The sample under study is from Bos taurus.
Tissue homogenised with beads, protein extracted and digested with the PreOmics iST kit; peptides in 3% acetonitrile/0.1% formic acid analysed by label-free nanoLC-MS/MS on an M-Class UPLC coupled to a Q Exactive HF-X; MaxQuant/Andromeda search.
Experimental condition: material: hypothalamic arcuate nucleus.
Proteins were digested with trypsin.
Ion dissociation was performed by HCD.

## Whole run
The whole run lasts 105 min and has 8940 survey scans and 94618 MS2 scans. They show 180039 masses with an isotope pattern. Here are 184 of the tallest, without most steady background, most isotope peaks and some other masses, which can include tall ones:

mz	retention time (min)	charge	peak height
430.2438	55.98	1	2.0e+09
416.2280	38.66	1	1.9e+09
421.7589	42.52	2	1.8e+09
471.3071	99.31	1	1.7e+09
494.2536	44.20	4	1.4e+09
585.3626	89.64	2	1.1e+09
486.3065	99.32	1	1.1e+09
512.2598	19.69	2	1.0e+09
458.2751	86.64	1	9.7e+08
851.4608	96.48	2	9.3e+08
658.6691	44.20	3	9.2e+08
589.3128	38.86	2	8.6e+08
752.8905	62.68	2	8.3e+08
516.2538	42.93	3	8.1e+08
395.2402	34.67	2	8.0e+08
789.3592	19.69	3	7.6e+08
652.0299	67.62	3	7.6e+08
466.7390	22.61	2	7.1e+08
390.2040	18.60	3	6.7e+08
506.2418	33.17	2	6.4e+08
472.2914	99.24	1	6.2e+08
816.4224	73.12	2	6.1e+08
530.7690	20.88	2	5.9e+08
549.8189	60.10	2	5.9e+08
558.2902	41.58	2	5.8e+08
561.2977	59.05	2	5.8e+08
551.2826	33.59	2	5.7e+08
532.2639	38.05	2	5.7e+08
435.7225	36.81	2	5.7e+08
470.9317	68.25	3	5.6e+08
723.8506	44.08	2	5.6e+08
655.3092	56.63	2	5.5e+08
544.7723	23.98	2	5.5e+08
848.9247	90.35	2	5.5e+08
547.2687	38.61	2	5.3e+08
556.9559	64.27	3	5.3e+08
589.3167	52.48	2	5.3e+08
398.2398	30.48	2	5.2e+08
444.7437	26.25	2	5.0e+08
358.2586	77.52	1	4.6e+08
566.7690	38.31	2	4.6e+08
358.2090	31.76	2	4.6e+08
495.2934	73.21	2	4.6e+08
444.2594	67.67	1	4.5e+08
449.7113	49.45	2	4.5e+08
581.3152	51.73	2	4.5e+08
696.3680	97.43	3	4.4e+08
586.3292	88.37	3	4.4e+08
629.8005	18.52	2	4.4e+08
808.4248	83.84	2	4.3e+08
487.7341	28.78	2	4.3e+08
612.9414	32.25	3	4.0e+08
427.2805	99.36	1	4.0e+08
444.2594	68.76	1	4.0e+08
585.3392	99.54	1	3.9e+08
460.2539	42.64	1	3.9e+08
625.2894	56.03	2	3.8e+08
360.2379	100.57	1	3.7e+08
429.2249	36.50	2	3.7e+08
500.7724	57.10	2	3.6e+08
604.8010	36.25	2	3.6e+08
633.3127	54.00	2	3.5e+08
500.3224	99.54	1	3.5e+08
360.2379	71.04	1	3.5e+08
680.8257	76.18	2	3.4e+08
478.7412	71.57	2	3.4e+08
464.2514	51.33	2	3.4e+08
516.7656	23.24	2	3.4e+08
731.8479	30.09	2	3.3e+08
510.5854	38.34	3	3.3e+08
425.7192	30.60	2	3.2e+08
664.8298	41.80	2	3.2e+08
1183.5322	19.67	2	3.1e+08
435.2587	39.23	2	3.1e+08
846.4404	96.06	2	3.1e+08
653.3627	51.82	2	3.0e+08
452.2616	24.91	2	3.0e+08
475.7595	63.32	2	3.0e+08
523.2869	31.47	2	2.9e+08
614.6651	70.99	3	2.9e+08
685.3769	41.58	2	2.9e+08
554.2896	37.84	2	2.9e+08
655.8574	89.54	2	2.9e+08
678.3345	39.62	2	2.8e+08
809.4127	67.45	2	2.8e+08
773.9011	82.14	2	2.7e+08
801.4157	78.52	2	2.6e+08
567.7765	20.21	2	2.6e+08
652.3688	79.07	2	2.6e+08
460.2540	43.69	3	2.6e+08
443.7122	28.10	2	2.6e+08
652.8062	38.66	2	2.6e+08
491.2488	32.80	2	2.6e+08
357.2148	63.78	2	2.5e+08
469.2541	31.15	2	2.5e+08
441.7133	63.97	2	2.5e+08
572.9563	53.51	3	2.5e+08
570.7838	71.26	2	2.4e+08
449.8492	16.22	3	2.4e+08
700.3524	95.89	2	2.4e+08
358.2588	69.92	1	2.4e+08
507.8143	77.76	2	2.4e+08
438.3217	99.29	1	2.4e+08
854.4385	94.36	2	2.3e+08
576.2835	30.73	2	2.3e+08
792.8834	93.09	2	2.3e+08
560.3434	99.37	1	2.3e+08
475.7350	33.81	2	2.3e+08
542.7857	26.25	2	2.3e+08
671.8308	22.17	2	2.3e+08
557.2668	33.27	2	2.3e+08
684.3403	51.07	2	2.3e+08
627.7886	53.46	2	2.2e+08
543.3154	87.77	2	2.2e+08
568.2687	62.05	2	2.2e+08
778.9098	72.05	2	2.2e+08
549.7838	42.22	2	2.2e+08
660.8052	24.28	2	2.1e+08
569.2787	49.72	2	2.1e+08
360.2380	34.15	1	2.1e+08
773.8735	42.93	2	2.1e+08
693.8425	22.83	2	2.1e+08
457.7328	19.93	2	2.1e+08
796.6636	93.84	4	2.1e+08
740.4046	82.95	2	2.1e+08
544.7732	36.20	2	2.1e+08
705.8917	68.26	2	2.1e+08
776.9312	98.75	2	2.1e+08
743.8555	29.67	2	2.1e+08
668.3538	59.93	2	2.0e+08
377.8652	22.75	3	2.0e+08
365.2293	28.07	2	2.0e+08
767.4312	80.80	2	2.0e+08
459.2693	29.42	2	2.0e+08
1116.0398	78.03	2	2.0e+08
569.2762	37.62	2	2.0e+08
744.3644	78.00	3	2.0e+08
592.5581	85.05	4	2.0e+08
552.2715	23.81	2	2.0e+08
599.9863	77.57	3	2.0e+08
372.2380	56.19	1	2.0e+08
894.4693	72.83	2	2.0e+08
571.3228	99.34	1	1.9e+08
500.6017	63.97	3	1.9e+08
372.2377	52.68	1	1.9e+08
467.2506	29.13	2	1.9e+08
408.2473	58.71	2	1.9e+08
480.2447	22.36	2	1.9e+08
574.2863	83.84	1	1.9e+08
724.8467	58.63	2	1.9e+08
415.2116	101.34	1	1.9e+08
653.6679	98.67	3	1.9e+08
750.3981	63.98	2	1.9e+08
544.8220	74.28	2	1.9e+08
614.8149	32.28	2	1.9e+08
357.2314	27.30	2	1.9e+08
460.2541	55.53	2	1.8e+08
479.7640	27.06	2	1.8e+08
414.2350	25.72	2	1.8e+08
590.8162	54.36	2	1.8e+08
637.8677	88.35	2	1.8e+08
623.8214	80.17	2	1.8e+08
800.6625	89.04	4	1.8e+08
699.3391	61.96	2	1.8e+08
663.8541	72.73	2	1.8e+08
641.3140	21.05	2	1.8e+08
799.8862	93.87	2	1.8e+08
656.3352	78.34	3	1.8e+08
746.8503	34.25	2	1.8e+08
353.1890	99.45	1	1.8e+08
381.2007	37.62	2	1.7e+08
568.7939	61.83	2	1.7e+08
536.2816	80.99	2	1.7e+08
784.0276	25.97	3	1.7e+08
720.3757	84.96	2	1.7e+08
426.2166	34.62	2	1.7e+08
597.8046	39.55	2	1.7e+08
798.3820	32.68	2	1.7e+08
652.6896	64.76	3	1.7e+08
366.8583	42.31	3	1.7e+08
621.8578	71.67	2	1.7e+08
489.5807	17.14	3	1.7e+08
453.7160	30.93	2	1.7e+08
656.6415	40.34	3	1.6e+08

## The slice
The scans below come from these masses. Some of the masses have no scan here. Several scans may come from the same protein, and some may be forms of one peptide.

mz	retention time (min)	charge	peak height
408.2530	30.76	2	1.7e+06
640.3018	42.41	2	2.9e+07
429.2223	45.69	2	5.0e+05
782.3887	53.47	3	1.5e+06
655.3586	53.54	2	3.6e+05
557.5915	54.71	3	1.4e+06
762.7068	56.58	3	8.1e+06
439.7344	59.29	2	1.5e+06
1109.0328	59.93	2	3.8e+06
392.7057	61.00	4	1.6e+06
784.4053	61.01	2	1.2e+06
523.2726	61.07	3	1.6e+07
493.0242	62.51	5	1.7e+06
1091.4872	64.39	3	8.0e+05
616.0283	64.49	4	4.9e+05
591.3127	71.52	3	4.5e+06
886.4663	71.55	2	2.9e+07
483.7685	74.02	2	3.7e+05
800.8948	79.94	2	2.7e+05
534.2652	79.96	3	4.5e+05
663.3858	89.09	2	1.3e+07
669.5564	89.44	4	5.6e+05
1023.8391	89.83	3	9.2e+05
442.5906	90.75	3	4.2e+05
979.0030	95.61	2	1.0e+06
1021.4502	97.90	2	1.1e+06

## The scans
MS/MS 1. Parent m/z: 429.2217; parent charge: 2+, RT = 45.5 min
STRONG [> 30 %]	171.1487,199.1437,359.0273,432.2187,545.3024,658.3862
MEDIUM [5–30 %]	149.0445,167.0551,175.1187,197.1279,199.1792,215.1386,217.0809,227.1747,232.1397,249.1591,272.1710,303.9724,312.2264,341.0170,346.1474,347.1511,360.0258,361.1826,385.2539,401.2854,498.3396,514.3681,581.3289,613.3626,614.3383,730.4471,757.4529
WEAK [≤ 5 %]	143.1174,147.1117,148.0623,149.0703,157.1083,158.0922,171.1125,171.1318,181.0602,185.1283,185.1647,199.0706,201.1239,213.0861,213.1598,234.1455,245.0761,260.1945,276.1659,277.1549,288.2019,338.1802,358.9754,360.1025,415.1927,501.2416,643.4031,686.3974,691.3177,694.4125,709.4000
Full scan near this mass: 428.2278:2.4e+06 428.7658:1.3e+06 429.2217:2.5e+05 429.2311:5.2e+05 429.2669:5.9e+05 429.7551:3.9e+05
Putative peptide: DEDLLPR
Estimated confidence: 90%
Source protein: Leucine carboxyl methyltransferase 1 (LCMT1, Q3T0H0)
Interpreted peaks:
y5 613.36
a2 217.08
y1 175.12
y2 272.17
y4 498.34
y3 385.25
b2 245.08
y1-NH3 158.09
b3 360.10
y1-H2O 157.11
Probably co-isolated: VVLLAEGR, charge 2, m/z 428.77; its peaks: b2 199.14, y2 232.14, b3 312.23, y3 361.18, y4 432.22, y5 545.30, y6 658.39, y7 757.45

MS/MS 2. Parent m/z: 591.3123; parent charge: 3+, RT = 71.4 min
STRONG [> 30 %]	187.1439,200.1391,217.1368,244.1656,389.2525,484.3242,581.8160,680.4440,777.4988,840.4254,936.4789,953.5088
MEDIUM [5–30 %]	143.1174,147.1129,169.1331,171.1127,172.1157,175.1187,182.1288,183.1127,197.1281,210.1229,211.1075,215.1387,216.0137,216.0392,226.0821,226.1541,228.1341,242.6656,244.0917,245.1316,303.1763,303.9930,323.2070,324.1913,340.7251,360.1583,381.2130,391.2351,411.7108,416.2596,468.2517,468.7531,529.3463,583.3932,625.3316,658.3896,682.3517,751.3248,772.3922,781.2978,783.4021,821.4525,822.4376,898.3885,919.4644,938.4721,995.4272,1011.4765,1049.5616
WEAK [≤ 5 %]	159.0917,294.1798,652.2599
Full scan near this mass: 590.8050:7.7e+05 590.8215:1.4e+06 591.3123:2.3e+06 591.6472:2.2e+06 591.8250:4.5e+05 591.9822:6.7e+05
Putative peptide: TLYSSAENEPPVPLVR
Estimated confidence: 90%
Source protein: Carbonic anhydrase 3 (CA3, Q3SZX4)
Interpreted peaks:
y7 777.50
y7 2+ 389.25
y6 680.44
a2 187.14
y4 484.32
b2 215.14
y1 175.12
b9 995.43
y6 2+ 340.73
y5 583.39
y4 2+ 242.67
b2-H2O 197.13
internal PPV 294.18
Probably co-isolated: QVIGTGSFFPK, charge 2, m/z 590.82; its peaks: y1 147.11, b2 228.13, y2 244.17, y3 391.24, y5 625.33, y6 682.35, y7 783.40, y8 840.43, y9 953.51

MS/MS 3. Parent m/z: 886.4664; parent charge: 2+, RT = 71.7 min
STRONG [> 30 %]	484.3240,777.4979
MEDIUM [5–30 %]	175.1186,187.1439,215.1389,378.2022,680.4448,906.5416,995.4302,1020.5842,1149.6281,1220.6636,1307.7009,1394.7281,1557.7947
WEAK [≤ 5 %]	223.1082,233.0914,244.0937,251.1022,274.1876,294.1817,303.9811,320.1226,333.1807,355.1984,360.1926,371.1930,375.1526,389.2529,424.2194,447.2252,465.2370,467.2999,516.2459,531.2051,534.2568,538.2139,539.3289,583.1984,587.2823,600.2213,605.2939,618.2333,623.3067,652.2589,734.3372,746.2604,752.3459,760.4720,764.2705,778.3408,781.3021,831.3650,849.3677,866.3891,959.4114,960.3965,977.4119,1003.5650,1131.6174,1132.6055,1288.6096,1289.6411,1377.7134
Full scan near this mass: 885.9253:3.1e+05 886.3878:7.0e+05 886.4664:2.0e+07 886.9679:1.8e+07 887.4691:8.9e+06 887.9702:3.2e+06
The same neutral mass as scan 2, in a different charge state and at about the same time. The peaks in common include scan 2's b2, b9, y1, y4, y6 and y7.
Putative peptide: TLYSSAENEPPVPLVR
Estimated confidence: 99%
Source protein: Carbonic anhydrase 3 (CA3, Q3SZX4)
Interpreted peaks:
y7 777.50
y4 484.32
y9 1020.58
y10 1149.63
b2 215.14
a2 187.14
y13 1394.73
y12 1307.70
b9 995.43
y11 1220.66
y8 906.54
y6 680.44
y1 175.12
y14 1557.79
b3 378.20
b6-H2O 605.29
b12 1288.61
internal YS 251.10
b7-H2O 734.34
b4 465.24
b4-H2O 447.23
y2 274.19
y7-NH3 760.47
b8-NH3 849.37
y10-NH3 1132.61
b5-H2O 534.26
internal PPV 294.18
b7 752.35
b8 866.39
y10-H2O 1131.62
y13-NH3 1377.71
b6 623.31
internal SSAE 375.15
y4-NH3 467.30
b3-H2O 360.19
internal YS-CO 223.11
y9-NH3 1003.57
internal EN 244.09
internal YS-H2O 233.09

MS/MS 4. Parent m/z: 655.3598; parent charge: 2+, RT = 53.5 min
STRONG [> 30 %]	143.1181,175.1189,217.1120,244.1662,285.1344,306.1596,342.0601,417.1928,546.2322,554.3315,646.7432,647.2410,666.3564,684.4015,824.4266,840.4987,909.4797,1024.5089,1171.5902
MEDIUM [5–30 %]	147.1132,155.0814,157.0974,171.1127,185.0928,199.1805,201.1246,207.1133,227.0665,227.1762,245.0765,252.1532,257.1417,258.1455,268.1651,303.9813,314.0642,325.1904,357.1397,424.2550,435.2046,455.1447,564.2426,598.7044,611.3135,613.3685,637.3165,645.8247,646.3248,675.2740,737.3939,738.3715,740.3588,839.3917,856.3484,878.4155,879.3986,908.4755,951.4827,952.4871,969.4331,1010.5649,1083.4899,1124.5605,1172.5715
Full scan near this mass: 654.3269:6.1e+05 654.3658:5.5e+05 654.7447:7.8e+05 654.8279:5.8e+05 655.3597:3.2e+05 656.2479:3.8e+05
Putative peptide: DSPGLGVAGVAAAPK
Estimated confidence: 90%
Source protein: Tyrosine-protein kinase (ABL2, A0AAA9SA57)
Interpreted peaks:
y13 2+ 554.33
y10 840.50
y8 684.40
y2 244.17
y1 147.11
y7 613.37
b4 357.14

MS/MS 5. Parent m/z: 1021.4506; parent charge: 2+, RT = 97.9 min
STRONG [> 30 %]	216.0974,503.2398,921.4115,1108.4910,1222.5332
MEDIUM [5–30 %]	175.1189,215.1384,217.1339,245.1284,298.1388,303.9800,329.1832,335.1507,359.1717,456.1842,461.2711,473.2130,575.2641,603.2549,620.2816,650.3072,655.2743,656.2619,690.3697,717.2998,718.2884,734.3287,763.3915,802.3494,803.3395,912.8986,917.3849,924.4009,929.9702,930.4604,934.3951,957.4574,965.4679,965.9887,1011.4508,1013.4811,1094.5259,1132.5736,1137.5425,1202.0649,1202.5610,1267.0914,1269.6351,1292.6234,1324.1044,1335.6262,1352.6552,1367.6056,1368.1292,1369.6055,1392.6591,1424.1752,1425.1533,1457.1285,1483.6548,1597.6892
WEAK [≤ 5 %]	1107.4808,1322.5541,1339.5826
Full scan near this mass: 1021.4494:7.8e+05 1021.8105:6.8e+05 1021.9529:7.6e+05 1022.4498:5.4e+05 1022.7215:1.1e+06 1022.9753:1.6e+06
Putative peptide: no peptide assigned

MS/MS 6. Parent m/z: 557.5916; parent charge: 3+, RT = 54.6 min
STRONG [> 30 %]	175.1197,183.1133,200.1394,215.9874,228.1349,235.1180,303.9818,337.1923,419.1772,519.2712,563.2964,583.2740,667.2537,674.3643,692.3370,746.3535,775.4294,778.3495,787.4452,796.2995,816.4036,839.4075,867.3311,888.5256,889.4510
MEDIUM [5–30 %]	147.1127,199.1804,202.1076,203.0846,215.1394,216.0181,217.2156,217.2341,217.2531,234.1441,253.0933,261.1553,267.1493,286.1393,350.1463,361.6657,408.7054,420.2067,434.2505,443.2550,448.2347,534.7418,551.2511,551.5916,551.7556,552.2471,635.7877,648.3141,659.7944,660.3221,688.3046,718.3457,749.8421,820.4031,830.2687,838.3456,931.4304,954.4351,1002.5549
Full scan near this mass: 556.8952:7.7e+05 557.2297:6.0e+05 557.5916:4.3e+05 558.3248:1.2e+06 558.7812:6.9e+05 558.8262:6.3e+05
Putative peptide: QETFPHDPAEALC[+57.0215]R
Estimated confidence: 99%
Source protein: Protein phosphatase 1E (PPM1E, F1N580)
Interpreted peaks:
y7 816.40
y1 175.12
b7-H2O 2+ 419.18
y4 519.27
y10 2+ 583.27
internal PHD 350.15
precursor-H2O 3+ 551.59
y8 931.43
y5 648.31
b6-H2O 2+ 361.67
y3 448.23
y7 2+ 408.71
Probably co-isolated: M[+15.9949]M[+15.9949]GSEFDFEEMKR, charge 3, m/z 556.90; its peaks: y4 563.30, y5 692.34, b7 830.27, y6 839.41, y7 954.44

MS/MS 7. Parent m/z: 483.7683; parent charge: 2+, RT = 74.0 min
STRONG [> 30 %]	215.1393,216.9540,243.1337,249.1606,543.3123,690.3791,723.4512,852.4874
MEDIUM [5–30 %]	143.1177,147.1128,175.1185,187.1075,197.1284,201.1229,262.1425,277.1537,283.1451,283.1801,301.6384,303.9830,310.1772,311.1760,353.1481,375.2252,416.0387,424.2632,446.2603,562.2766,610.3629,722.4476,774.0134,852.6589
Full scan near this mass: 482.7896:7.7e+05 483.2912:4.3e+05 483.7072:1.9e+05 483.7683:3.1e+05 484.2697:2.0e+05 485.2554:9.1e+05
Putative peptide: YIFPALDK
Estimated confidence: 99%
Source protein: Rho guanine nucleotide exchange factor 2 (ARHGEF2, A0AAA9SQC6)
Interpreted peaks:
a2 249.16
y6 690.38
y5 543.31
b2 277.15
y3 375.23
y1 147.11
y4 446.26
y2 262.14

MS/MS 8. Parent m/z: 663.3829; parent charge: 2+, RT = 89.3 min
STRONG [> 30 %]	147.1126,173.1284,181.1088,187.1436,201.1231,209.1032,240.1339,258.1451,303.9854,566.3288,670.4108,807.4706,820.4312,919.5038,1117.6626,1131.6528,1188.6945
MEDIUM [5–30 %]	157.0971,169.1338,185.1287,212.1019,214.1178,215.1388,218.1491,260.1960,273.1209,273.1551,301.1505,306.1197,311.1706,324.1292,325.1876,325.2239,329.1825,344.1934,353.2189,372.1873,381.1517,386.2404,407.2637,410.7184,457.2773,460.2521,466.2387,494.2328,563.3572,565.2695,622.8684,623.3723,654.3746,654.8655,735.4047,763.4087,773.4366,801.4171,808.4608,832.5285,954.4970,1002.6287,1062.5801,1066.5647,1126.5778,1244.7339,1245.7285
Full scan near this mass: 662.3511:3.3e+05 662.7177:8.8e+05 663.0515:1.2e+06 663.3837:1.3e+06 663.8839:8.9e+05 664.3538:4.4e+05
Putative peptide: HADGIAVVGVFLK
Estimated confidence: 99%
Source protein: Carbonic anhydrase 3 (CA3, Q3SZX4)
Interpreted peaks:
b2 209.10
y11 1117.66
y1 147.11
b10 919.50
y12 1188.69
b9 820.43
a2 181.11
y5 563.36
y3 407.26
b9 2+ 410.72
y10 1002.63
y8 832.53
y2 260.20
b11 1066.56
b3 324.13
b5 494.23
precursor-NH3 2+ 654.87
precursor-H2O 2+ 654.37
b6 565.27
b3-H2O 306.12
b10 2+ 460.25
b8 763.41
a5 466.24
b4 381.15
Probably co-isolated: GVTIASGGVLPNIHPELLAK, charge 3, m/z 662.72; its peaks: b2 157.10, y2 218.15, b3 258.15, y6 670.41, y7 807.47, y10 1131.65, y11 1244.73

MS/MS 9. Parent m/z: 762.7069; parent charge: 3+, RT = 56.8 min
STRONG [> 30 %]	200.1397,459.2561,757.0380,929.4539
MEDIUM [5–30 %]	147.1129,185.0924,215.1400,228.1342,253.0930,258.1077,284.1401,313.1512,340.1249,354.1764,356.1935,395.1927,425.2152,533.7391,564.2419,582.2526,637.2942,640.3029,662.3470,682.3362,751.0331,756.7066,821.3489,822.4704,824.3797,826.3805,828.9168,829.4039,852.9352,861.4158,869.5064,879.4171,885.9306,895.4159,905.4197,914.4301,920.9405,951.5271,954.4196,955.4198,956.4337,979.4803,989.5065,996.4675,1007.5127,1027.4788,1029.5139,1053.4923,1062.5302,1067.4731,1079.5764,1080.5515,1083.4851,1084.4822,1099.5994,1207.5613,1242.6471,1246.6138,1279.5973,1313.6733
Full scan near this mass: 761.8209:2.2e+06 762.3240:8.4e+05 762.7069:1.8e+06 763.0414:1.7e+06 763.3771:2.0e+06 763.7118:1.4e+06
Putative peptide: EISHDPSLKPWTASYDPGSAK
Estimated confidence: 90%
Source protein: Carbonic anhydrase 3 (CA3, Q3SZX4)
Interpreted peaks:
y5 459.26
precursor-NH3 3+ 757.04
y2-H2O 200.14
b5 582.25
y12 1279.60
y16 2+ 852.94
y10 996.47
b5-H2O 564.24
b16 2+ 914.43
y12 2+ 640.30
precursor-H2O 3+ 756.71
b8 879.42
y9 895.42
y8 824.38
a2 215.14
internal PW 284.14
b8-H2O 861.42
b9 1007.51
internal SHD 340.12
b16-H2O 2+ 905.42
y1 147.11
b9-H2O 989.51
internal PGSA 313.15
internal HD 253.09
internal PS 185.09

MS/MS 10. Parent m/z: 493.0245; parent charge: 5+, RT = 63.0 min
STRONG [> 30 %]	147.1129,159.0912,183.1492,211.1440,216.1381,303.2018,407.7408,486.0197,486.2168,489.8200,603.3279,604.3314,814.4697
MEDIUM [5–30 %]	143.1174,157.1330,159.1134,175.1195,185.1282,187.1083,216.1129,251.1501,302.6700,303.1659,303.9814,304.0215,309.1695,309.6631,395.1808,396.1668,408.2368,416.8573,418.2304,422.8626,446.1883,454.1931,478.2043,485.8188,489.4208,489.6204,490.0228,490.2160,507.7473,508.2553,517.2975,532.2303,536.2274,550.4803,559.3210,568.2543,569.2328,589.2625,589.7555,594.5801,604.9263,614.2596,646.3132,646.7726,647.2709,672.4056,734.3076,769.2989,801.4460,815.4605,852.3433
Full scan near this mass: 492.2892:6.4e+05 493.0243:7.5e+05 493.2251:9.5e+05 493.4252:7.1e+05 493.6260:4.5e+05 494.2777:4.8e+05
Putative peptide: QFHLHWGSSDDHGSEHSVDGVK
Estimated confidence: 90%
Source protein: Carbonic anhydrase 3 (CA3, Q3SZX4)
Interpreted peaks:
y6 604.33
precursor-NH3 5+ 13C 489.82
immonium W 159.09
y1 147.11
y3 303.20
y10 2+ 507.75
precursor-NH3 5+ 489.62
precursor-H2O 5+ 489.42
b3-NH3 396.17
b5-NH3 646.31
y4 418.23
b11-NH3 2+ 647.27
precursor-NH3 5+ 13C2 490.02
y6 2+ 302.67
y14 3+ 490.22
y12 3+ 422.86
y5 517.30
b15-NH3 2+ 852.34
b10-NH3 2+ 589.76
b3-H2O 395.18
b10-H2O 2+ 589.26
b11-H2O 2+ 646.77

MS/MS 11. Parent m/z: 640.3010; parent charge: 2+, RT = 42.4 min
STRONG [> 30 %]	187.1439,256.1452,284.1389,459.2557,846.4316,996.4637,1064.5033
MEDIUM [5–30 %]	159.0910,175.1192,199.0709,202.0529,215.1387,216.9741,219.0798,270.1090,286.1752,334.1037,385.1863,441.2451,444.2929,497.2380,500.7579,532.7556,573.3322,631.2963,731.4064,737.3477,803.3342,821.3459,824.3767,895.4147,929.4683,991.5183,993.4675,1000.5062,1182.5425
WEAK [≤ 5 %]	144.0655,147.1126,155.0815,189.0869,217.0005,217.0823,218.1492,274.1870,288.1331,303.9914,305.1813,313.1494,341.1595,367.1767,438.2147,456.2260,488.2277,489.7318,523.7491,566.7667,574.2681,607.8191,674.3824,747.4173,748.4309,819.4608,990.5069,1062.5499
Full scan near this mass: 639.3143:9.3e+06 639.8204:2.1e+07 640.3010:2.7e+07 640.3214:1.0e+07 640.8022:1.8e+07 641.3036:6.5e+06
Compared with scan 9, this peptide measures about 1006.51 Da lighter. The peaks in common include scan 9's y1, y5, y8, y9 and y10.
Putative peptide: PWTASYDPGSAK
Estimated confidence: 99%
Source protein: Carbonic anhydrase 3 (CA3, Q3SZX4)
Interpreted peaks:
y5 459.26
y10 996.46
b2 284.14
a2 256.15
y9 895.41
y8 824.38
b3 385.19
y11 1182.54
b7 821.35
precursor-H2O 2+ 631.30
immonium W 159.09
internal DPG 270.11
y5-H2O 441.25
y7 737.35
b7-H2O 803.33
internal PGSA 313.15
b4-H2O 438.21
b4 456.23
b3-H2O 367.18
y10-H2O 2+ 489.73
y3 305.18
internal WT 288.13
internal PG 155.08
y1 147.11
y2 218.15

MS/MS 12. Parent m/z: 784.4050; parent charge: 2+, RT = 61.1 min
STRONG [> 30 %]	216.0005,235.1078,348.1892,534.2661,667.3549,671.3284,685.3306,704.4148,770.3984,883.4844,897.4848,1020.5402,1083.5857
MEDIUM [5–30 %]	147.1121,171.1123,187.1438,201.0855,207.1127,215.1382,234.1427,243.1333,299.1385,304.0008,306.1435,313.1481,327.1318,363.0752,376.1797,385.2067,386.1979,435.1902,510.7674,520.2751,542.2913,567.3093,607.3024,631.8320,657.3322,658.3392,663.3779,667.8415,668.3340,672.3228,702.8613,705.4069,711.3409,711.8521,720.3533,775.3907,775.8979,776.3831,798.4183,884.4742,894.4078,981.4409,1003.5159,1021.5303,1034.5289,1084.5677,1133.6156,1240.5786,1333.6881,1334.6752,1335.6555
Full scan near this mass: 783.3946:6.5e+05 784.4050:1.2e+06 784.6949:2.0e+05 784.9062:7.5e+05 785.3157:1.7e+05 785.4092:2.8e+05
Putative peptide: YAAELHLVHWNSK
Estimated confidence: 99%
Source protein: Carbonic anhydrase 3 (CA3, Q3SZX4)
Interpreted peaks:
y8 1020.54
y5 671.33
b2 235.11
b8 897.48
y7 883.48
y6 770.40
y11 2+ 667.35
y4 534.27
y3 348.19
b6 685.33
b4 435.19
precursor-NH3 2+ 775.90
b7 798.42
y9 1133.62
b11 2+ 667.84
b9 1034.53
y12 2+ 702.86
y1 147.11
internal EL-CO 215.14
b3 306.14
a2 207.11
y8 2+ 510.77
precursor-H2O 2+ 775.39
y2 234.14
b12 2+ 711.34
internal AE 201.09
y11-H2O 2+ 658.34
y11 1333.69
internal AAEL 385.21
b11 1334.68
y10 2+ 631.83
internal EL 243.13
y9 2+ 567.31
a6 657.33
y8-NH3 1003.52

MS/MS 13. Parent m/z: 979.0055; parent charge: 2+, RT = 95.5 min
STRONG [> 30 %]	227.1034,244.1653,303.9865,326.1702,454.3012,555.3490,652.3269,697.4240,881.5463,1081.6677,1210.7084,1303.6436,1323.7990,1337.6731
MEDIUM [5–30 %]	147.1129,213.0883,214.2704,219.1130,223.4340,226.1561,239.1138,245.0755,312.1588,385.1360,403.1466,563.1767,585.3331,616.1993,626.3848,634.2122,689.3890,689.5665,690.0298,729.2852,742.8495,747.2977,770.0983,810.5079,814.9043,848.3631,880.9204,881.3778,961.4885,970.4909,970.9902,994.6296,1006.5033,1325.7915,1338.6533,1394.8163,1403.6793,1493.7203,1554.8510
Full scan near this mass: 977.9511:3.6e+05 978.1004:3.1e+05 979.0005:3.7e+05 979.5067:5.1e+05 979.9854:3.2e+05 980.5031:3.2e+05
Putative peptide: GTDEC[+57.0215]AIESIALAATPIPK
Estimated confidence: 99%
Source protein: Dipeptidyl peptidase 1 (CTSC, Q3ZCJ8)
Interpreted peaks:
y12 1210.71
y2 244.17
y11 1081.67
y9 881.55
y13 1323.80
y4 454.30
y5 555.35
y7 697.42
precursor-NH3 2+ 13C 970.99
y14 1394.82
y8 810.51
b6 634.21
precursor-NH3 2+ 970.49
y10 994.63
y15 1554.85
b7-H2O 729.29
b7 747.30
b6-H2O 616.20
y6 626.38
y1 147.11
internal DE 245.08
b4-H2O 385.14
b5 563.18
y2-H2O 226.16
b4 403.15

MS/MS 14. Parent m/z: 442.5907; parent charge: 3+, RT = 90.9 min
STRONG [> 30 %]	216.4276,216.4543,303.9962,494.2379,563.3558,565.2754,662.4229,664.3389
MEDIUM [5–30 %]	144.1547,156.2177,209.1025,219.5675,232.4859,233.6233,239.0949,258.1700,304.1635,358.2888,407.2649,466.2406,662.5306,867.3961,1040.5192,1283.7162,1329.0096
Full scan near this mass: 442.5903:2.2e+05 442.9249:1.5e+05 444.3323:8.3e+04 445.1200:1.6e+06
Same neutral mass as scan 8, at another charge, but 2 min later. Shared peaks include that scan's b2, b5, b6, y3 and y5.
Putative peptide: HADGIAVVGVFLK
Estimated confidence: 99%
Source protein: Carbonic anhydrase 3 (CA3, Q3SZX4)
Interpreted peaks:
b6 565.28
y5 563.36
y6 662.42
b5 494.24
b7 664.34
internal GVF 304.16
y3 407.26
a5 466.24
b2 209.10

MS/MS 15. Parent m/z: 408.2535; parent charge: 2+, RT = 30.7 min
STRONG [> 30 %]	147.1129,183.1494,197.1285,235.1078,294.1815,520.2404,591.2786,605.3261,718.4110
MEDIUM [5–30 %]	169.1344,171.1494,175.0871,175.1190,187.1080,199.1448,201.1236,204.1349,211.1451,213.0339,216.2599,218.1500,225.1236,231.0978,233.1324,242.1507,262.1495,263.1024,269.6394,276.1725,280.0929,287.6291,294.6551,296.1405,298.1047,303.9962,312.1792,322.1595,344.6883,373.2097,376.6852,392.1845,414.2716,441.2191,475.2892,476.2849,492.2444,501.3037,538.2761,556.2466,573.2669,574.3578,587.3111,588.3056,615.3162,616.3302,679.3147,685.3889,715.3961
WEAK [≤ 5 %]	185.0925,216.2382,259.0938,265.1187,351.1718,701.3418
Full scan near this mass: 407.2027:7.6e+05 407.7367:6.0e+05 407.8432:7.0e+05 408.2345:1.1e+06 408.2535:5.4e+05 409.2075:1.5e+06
Putative peptide: LQVASVAK
Estimated confidence: 90%
Source protein: Cytosolic arginine sensor for mTORC1 subunit 2 (CASTOR2, A0ABI0NR50)
Interpreted peaks:
y1 147.11
y6 574.36
b2 242.15
b2-NH3 225.12
y7-NH3 685.39
y5 475.29
y2 218.15
y2-NH3 201.12

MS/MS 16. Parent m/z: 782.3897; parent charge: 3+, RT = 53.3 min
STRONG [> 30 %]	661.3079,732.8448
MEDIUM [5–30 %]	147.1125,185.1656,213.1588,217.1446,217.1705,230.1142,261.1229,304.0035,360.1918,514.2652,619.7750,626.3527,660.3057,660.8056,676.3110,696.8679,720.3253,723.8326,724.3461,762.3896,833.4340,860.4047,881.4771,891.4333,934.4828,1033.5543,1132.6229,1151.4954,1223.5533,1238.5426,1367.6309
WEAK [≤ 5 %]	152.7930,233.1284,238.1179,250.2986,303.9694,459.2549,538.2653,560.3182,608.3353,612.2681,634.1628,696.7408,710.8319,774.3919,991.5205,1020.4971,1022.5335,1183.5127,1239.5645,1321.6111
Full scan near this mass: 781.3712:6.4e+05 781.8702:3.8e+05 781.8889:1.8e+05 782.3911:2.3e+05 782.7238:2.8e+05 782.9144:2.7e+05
Putative peptide: KETPAVPSAPPSYEEATSGEGLK
Estimated confidence: 90%
Source protein: Protein lifeguard 2 (FAIM2, Q1LZ71)
Interpreted peaks:
y14 2+ 732.84
b6 626.35
b9 881.48
y17 2+ 860.40
y13 1367.63
y8 762.39
y14-H2O 2+ 723.83
y1 147.11
y9 891.43
y14-NH3 2+ 724.35
y10 1020.50
b6-H2O 608.34
Probably co-isolated: TAPYVVTGSVDQTVK, charge 2, m/z 782.91; its peaks: y8 833.43, y9 934.48, y10 1033.55, y11 1132.62

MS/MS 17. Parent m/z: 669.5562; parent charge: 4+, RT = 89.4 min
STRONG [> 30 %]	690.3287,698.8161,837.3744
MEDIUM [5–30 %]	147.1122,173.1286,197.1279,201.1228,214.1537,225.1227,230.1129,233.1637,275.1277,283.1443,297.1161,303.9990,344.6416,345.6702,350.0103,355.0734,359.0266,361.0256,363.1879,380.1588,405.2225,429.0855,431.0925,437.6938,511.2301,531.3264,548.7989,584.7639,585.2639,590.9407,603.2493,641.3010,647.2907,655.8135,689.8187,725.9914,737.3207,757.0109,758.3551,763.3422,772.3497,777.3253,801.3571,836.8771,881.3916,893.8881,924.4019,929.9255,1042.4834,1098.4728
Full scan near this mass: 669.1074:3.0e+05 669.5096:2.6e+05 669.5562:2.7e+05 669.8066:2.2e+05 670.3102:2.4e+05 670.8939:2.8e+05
Putative peptide: DIDHNAAHFFLDFENAQPTESEK
Estimated confidence: 99%
Source protein: a variant or close relative of CYFIP-related Rac1 interactor B (CYRIB, Q2KJI3)
Interpreted peaks:
y6 690.33
b12 2+ 698.82
b14 2+ 13C 837.37
b14 2+ 836.88
b13 2+ 772.35
b15 2+ 893.89
y6 2+ 345.67
y7-NH3 801.36
b12-H2O 2+ 689.82
b11 2+ 641.30
b10 2+ 13C 585.26
a2 201.12
b10 2+ 584.76
b8 2+ 437.69
b13-H2O 2+ 763.34
y3 363.19
y1 147.11
b7 737.32
b9 2+ 511.23

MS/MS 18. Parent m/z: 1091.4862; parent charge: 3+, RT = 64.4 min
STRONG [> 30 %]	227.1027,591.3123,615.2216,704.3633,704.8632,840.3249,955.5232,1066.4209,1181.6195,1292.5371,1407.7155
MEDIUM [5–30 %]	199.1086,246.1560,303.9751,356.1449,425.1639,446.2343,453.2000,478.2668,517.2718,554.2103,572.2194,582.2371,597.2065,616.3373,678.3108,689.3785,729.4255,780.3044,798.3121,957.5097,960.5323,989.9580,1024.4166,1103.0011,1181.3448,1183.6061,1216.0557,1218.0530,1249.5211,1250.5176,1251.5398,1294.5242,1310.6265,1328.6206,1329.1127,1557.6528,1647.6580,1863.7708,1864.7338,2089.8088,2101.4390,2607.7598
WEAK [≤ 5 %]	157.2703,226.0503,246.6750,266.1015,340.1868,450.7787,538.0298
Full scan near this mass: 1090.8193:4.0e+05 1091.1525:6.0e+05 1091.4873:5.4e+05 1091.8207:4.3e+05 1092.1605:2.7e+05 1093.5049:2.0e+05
Putative peptide: GPC[+57.0215]GGGEPQPEPEPEESEPEPEPELVAAEAR with an M+2 precursor
Estimated confidence: 90%
Source protein: Protein phosphatase 1E (PPM1E, F1N580)
Interpreted peaks:
y13 1407.72
y11 1181.62
internal EP 227.10
y9 955.52
y11 2+ 591.31
b9 840.32
y13 2+ 13C 704.86
b11 1066.42
y13 2+ 704.36
b13 1292.54
b7 615.22
internal EPE 356.14
internal PEPE 453.20
y9 2+ 478.27
b18 1863.77
internal EP-CO 199.11
y5 517.27
y22 2+ 1216.06
b7-H2O 597.21
y18 2+ 989.96
y24 2+ 13C 1329.11
y2 246.16
y20 2+ 1103.00
y6 616.34
internal PEESE 572.22
y7 729.43
internal PEPEE 582.24
y24 2+ 1328.62
y4 446.23
b16 1647.66
b20 2089.81
internal PQPEPE 678.31
internal PEL 340.19

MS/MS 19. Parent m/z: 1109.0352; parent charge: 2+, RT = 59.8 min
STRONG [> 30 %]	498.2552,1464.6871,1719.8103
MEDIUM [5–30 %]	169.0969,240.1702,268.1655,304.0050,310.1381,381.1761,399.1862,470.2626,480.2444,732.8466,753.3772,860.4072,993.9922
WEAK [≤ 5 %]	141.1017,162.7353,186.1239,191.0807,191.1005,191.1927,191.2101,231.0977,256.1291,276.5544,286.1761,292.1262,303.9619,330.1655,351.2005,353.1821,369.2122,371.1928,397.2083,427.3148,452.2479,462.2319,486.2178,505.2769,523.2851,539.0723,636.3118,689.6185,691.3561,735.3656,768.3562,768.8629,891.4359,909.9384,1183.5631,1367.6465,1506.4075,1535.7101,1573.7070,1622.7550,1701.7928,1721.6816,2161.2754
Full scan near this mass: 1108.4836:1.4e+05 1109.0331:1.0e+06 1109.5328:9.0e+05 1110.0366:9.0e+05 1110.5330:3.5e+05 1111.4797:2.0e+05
Compared with scan 16, the neutral mass is about 128.09 Da lighter. The peaks in common include scan 16's y9, y13, y14 2+ and y17 2+. Shifted by that mass: scan 16's b6 to 498.26 (b5 here), b9 to 753.38 (b8 here).
Putative peptide: ETPAVPSAPPSYEEATSGEGLK
Estimated confidence: 90%
Source protein: Protein lifeguard 2 (FAIM2, Q1LZ71)
Interpreted peaks:
y17 1719.81
y14 1464.69
b5 498.26
y17 2+ 860.41
internal PAV 268.17
b5-H2O 480.24
b4 399.19
b4-H2O 381.18
internal PA 169.10
y14 2+ 732.85
b3-H2O 310.14
b8 753.38
a5 470.26
y20 2+ 993.99
y13 1367.65
internal PAVPS 452.25
internal PAVPSA 523.29
b8-H2O 735.37
internal PA-CO 141.10
y16 1622.76
y18 2+ 909.94
internal TPAV 369.21
y15 1535.71
internal PSAP 353.18
internal PSA 256.13
y17-H2O 1701.79
b2 231.10
y7 691.36
y15 2+ 13C 768.86
y11 1183.56
y15 2+ 768.36
a4 371.19
y9 891.44

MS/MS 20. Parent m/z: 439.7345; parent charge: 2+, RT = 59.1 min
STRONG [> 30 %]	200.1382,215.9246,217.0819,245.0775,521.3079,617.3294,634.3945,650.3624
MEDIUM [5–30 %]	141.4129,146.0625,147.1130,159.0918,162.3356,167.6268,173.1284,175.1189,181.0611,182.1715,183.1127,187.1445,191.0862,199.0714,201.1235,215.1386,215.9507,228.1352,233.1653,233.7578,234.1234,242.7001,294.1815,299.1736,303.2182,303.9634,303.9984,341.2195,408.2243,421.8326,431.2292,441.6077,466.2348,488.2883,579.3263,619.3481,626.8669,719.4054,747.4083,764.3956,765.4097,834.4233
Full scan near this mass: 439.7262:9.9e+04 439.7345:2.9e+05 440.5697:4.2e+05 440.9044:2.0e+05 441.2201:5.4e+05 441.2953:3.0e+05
Putative peptide: DELINFK
Estimated confidence: 99%
Source protein: Sorting nexin-5 (SNX5, Q3ZBM5)
Interpreted peaks:
a2 217.08
y5 634.39
y4 521.31
b2 245.08
y3 408.22
y1 147.11
internal LIN 341.22
y2 294.18
internal LINF 488.29

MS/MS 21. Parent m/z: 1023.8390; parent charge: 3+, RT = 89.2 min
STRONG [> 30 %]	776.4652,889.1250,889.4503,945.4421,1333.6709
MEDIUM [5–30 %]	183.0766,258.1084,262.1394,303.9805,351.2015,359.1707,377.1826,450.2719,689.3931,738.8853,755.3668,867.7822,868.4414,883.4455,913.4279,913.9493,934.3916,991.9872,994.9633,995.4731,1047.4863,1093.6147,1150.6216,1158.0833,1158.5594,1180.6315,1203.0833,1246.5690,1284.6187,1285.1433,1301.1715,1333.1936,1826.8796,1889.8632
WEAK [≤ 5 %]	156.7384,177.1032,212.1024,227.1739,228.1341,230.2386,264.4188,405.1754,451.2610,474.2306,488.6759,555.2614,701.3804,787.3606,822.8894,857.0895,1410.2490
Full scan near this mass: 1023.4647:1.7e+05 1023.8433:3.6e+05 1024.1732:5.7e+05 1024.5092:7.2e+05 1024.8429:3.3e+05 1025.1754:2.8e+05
Putative peptide: EAGFPPGVVNIVPGYGPTAGAAISSHM[+15.9949]DVDK
Estimated confidence: 90%
Source protein: Aldehyde dehydrogenase 1A1 (ALDH1A1, P48644)
Interpreted peaks:
y19 2+ 945.44
y27 2+ 1333.19
a4 377.18
internal PPGV 351.20
y8 934.39
y19 1889.86
b3 258.11
y12 1246.57
b8 755.37
y20 2+ 13C 995.47
internal PPGVV 450.27
y2 262.14
b12 1180.63
y26 2+ 1284.62
y27-CH4SO 2+ 1301.17
y9 1047.49
b2-H2O 183.08
y20 2+ 994.96
y23 2+ 1158.08
b4 405.18

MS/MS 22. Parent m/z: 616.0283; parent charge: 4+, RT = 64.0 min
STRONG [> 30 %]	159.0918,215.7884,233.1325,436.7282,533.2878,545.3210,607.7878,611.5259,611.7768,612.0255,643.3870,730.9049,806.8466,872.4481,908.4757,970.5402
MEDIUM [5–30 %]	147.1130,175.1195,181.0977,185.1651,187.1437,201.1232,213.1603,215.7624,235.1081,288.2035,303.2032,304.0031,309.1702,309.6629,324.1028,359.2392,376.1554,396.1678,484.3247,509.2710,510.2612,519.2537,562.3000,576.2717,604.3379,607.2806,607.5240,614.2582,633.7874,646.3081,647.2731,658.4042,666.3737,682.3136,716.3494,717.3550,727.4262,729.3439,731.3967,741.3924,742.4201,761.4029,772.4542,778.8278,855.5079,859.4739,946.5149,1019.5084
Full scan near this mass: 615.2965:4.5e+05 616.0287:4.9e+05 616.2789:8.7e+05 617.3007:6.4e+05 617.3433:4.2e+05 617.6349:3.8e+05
The same neutral mass as scan 10, in a different charge state. Recurring here: scan 10's y1, y3 and y6.
Putative peptide: QFHLHWGSSDDHGSEHSVDGVK
Estimated confidence: 90%
Source protein: Carbonic anhydrase 3 (CA3, Q3SZX4)
Interpreted peaks:
precursor-NH3 4+ 611.78
precursor-NH3 4+ 13C 612.03
precursor-H2O 4+ 611.53
y16 2+ 806.85
immonium W 159.09
y3 303.20
y1 147.11
y11 2+ 576.27
b5-NH3 646.31
y12 2+ 633.79
b11-NH3 2+ 647.27
y7 741.39
y6 604.34
b3-NH3 396.17
Probably co-isolated: M[+15.9949]IDLSGNPVLR, charge 2, m/z 615.83; its peaks: y1 175.12, y2 288.20, b3 376.16, y4 484.32, y7 742.42, y8 855.51

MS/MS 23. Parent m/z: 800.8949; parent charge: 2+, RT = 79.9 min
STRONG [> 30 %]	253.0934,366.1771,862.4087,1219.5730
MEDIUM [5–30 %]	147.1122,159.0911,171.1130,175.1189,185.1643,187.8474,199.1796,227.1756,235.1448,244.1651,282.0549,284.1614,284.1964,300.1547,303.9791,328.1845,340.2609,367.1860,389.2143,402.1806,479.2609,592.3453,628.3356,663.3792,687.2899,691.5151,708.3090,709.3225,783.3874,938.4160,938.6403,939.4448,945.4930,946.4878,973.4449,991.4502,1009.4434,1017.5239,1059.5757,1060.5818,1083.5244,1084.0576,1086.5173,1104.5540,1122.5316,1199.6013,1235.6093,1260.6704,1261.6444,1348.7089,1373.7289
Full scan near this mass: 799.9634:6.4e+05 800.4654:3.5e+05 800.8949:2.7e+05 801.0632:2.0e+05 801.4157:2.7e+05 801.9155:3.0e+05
Putative peptide: DHLLLATMEAMNGGK
Estimated confidence: 90%
Source protein: Aldehyde dehydrogenase 1A1 (ALDH1A1, P48644)
Interpreted peaks:
b3 366.18
b2 253.09
y12 1235.61
y10 1009.44
b4 479.26
y9 938.42
y11 1122.53
y13 1348.71
y1 147.11
internal LLL 340.26
b5 592.35
b6 663.38

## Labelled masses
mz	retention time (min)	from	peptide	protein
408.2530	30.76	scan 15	LQVASVAK	CASTOR2
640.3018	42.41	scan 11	PWTASYDPGSAK	CA3
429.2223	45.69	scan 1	DEDLLPR	LCMT1
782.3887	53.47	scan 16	KETPAVPSAPPSYEEATSGEGLK	FAIM2
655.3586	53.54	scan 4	DSPGLGVAGVAAAPK	ABL2
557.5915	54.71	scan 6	QETFPHDPAEALC[+57.0215]R	PPM1E
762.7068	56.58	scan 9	EISHDPSLKPWTASYDPGSAK	CA3
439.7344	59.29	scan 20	DELINFK	SNX5
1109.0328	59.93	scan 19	ETPAVPSAPPSYEEATSGEGLK	FAIM2
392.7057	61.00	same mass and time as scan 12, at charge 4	YAAELHLVHWNSK	CA3
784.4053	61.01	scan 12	YAAELHLVHWNSK	CA3
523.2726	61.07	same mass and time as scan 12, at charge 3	YAAELHLVHWNSK	CA3
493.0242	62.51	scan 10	QFHLHWGSSDDHGSEHSVDGVK	CA3
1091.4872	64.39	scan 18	GPC[+57.0215]GGGEPQPEPEPEESEPEPEPELVAAEAR with an M+2 precursor	PPM1E
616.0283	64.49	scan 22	QFHLHWGSSDDHGSEHSVDGVK	CA3
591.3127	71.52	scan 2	TLYSSAENEPPVPLVR	CA3
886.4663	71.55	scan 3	TLYSSAENEPPVPLVR	CA3
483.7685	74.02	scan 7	YIFPALDK	ARHGEF2
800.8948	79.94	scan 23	DHLLLATMEAMNGGK	ALDH1A1
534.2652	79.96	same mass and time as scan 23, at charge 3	DHLLLATMEAMNGGK	ALDH1A1
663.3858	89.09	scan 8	HADGIAVVGVFLK	CA3
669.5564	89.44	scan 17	DIDHNAAHFFLDFENAQPTESEK	a variant or close relative of CYRIB
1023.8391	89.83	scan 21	EAGFPPGVVNIVPGYGPTAGAAISSHM[+15.9949]DVDK	ALDH1A1
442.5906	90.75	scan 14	HADGIAVVGVFLK	CA3
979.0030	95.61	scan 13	GTDEC[+57.0215]AIESIALAATPIPK	CTSC
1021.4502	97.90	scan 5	unlabelled	-

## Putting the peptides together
- Scans 2, 3, 8, 9, 10, 11, 12, 14 and 22: 6 peptides of Carbonic anhydrase 3 (CA3, Q3SZX4). These scans cover residues 37-57, 92-126, 136-148 and 227-242 of its 260 residues.
- Scans 6 and 18: 2 peptides of Protein phosphatase 1E (PPM1E, F1N580). These scans cover residues 24-54 and 294-307 of its 755 residues.
- Scans 16 and 19: 2 peptides of Protein lifeguard 2 (FAIM2, Q1LZ71). These scans cover residues 26-48 of its 316 residues.
- Scans 21 and 23: 2 peptides of Aldehyde dehydrogenase 1A1 (ALDH1A1, P48644). These scans cover residues 99-113 and 211-241 of its 501 residues.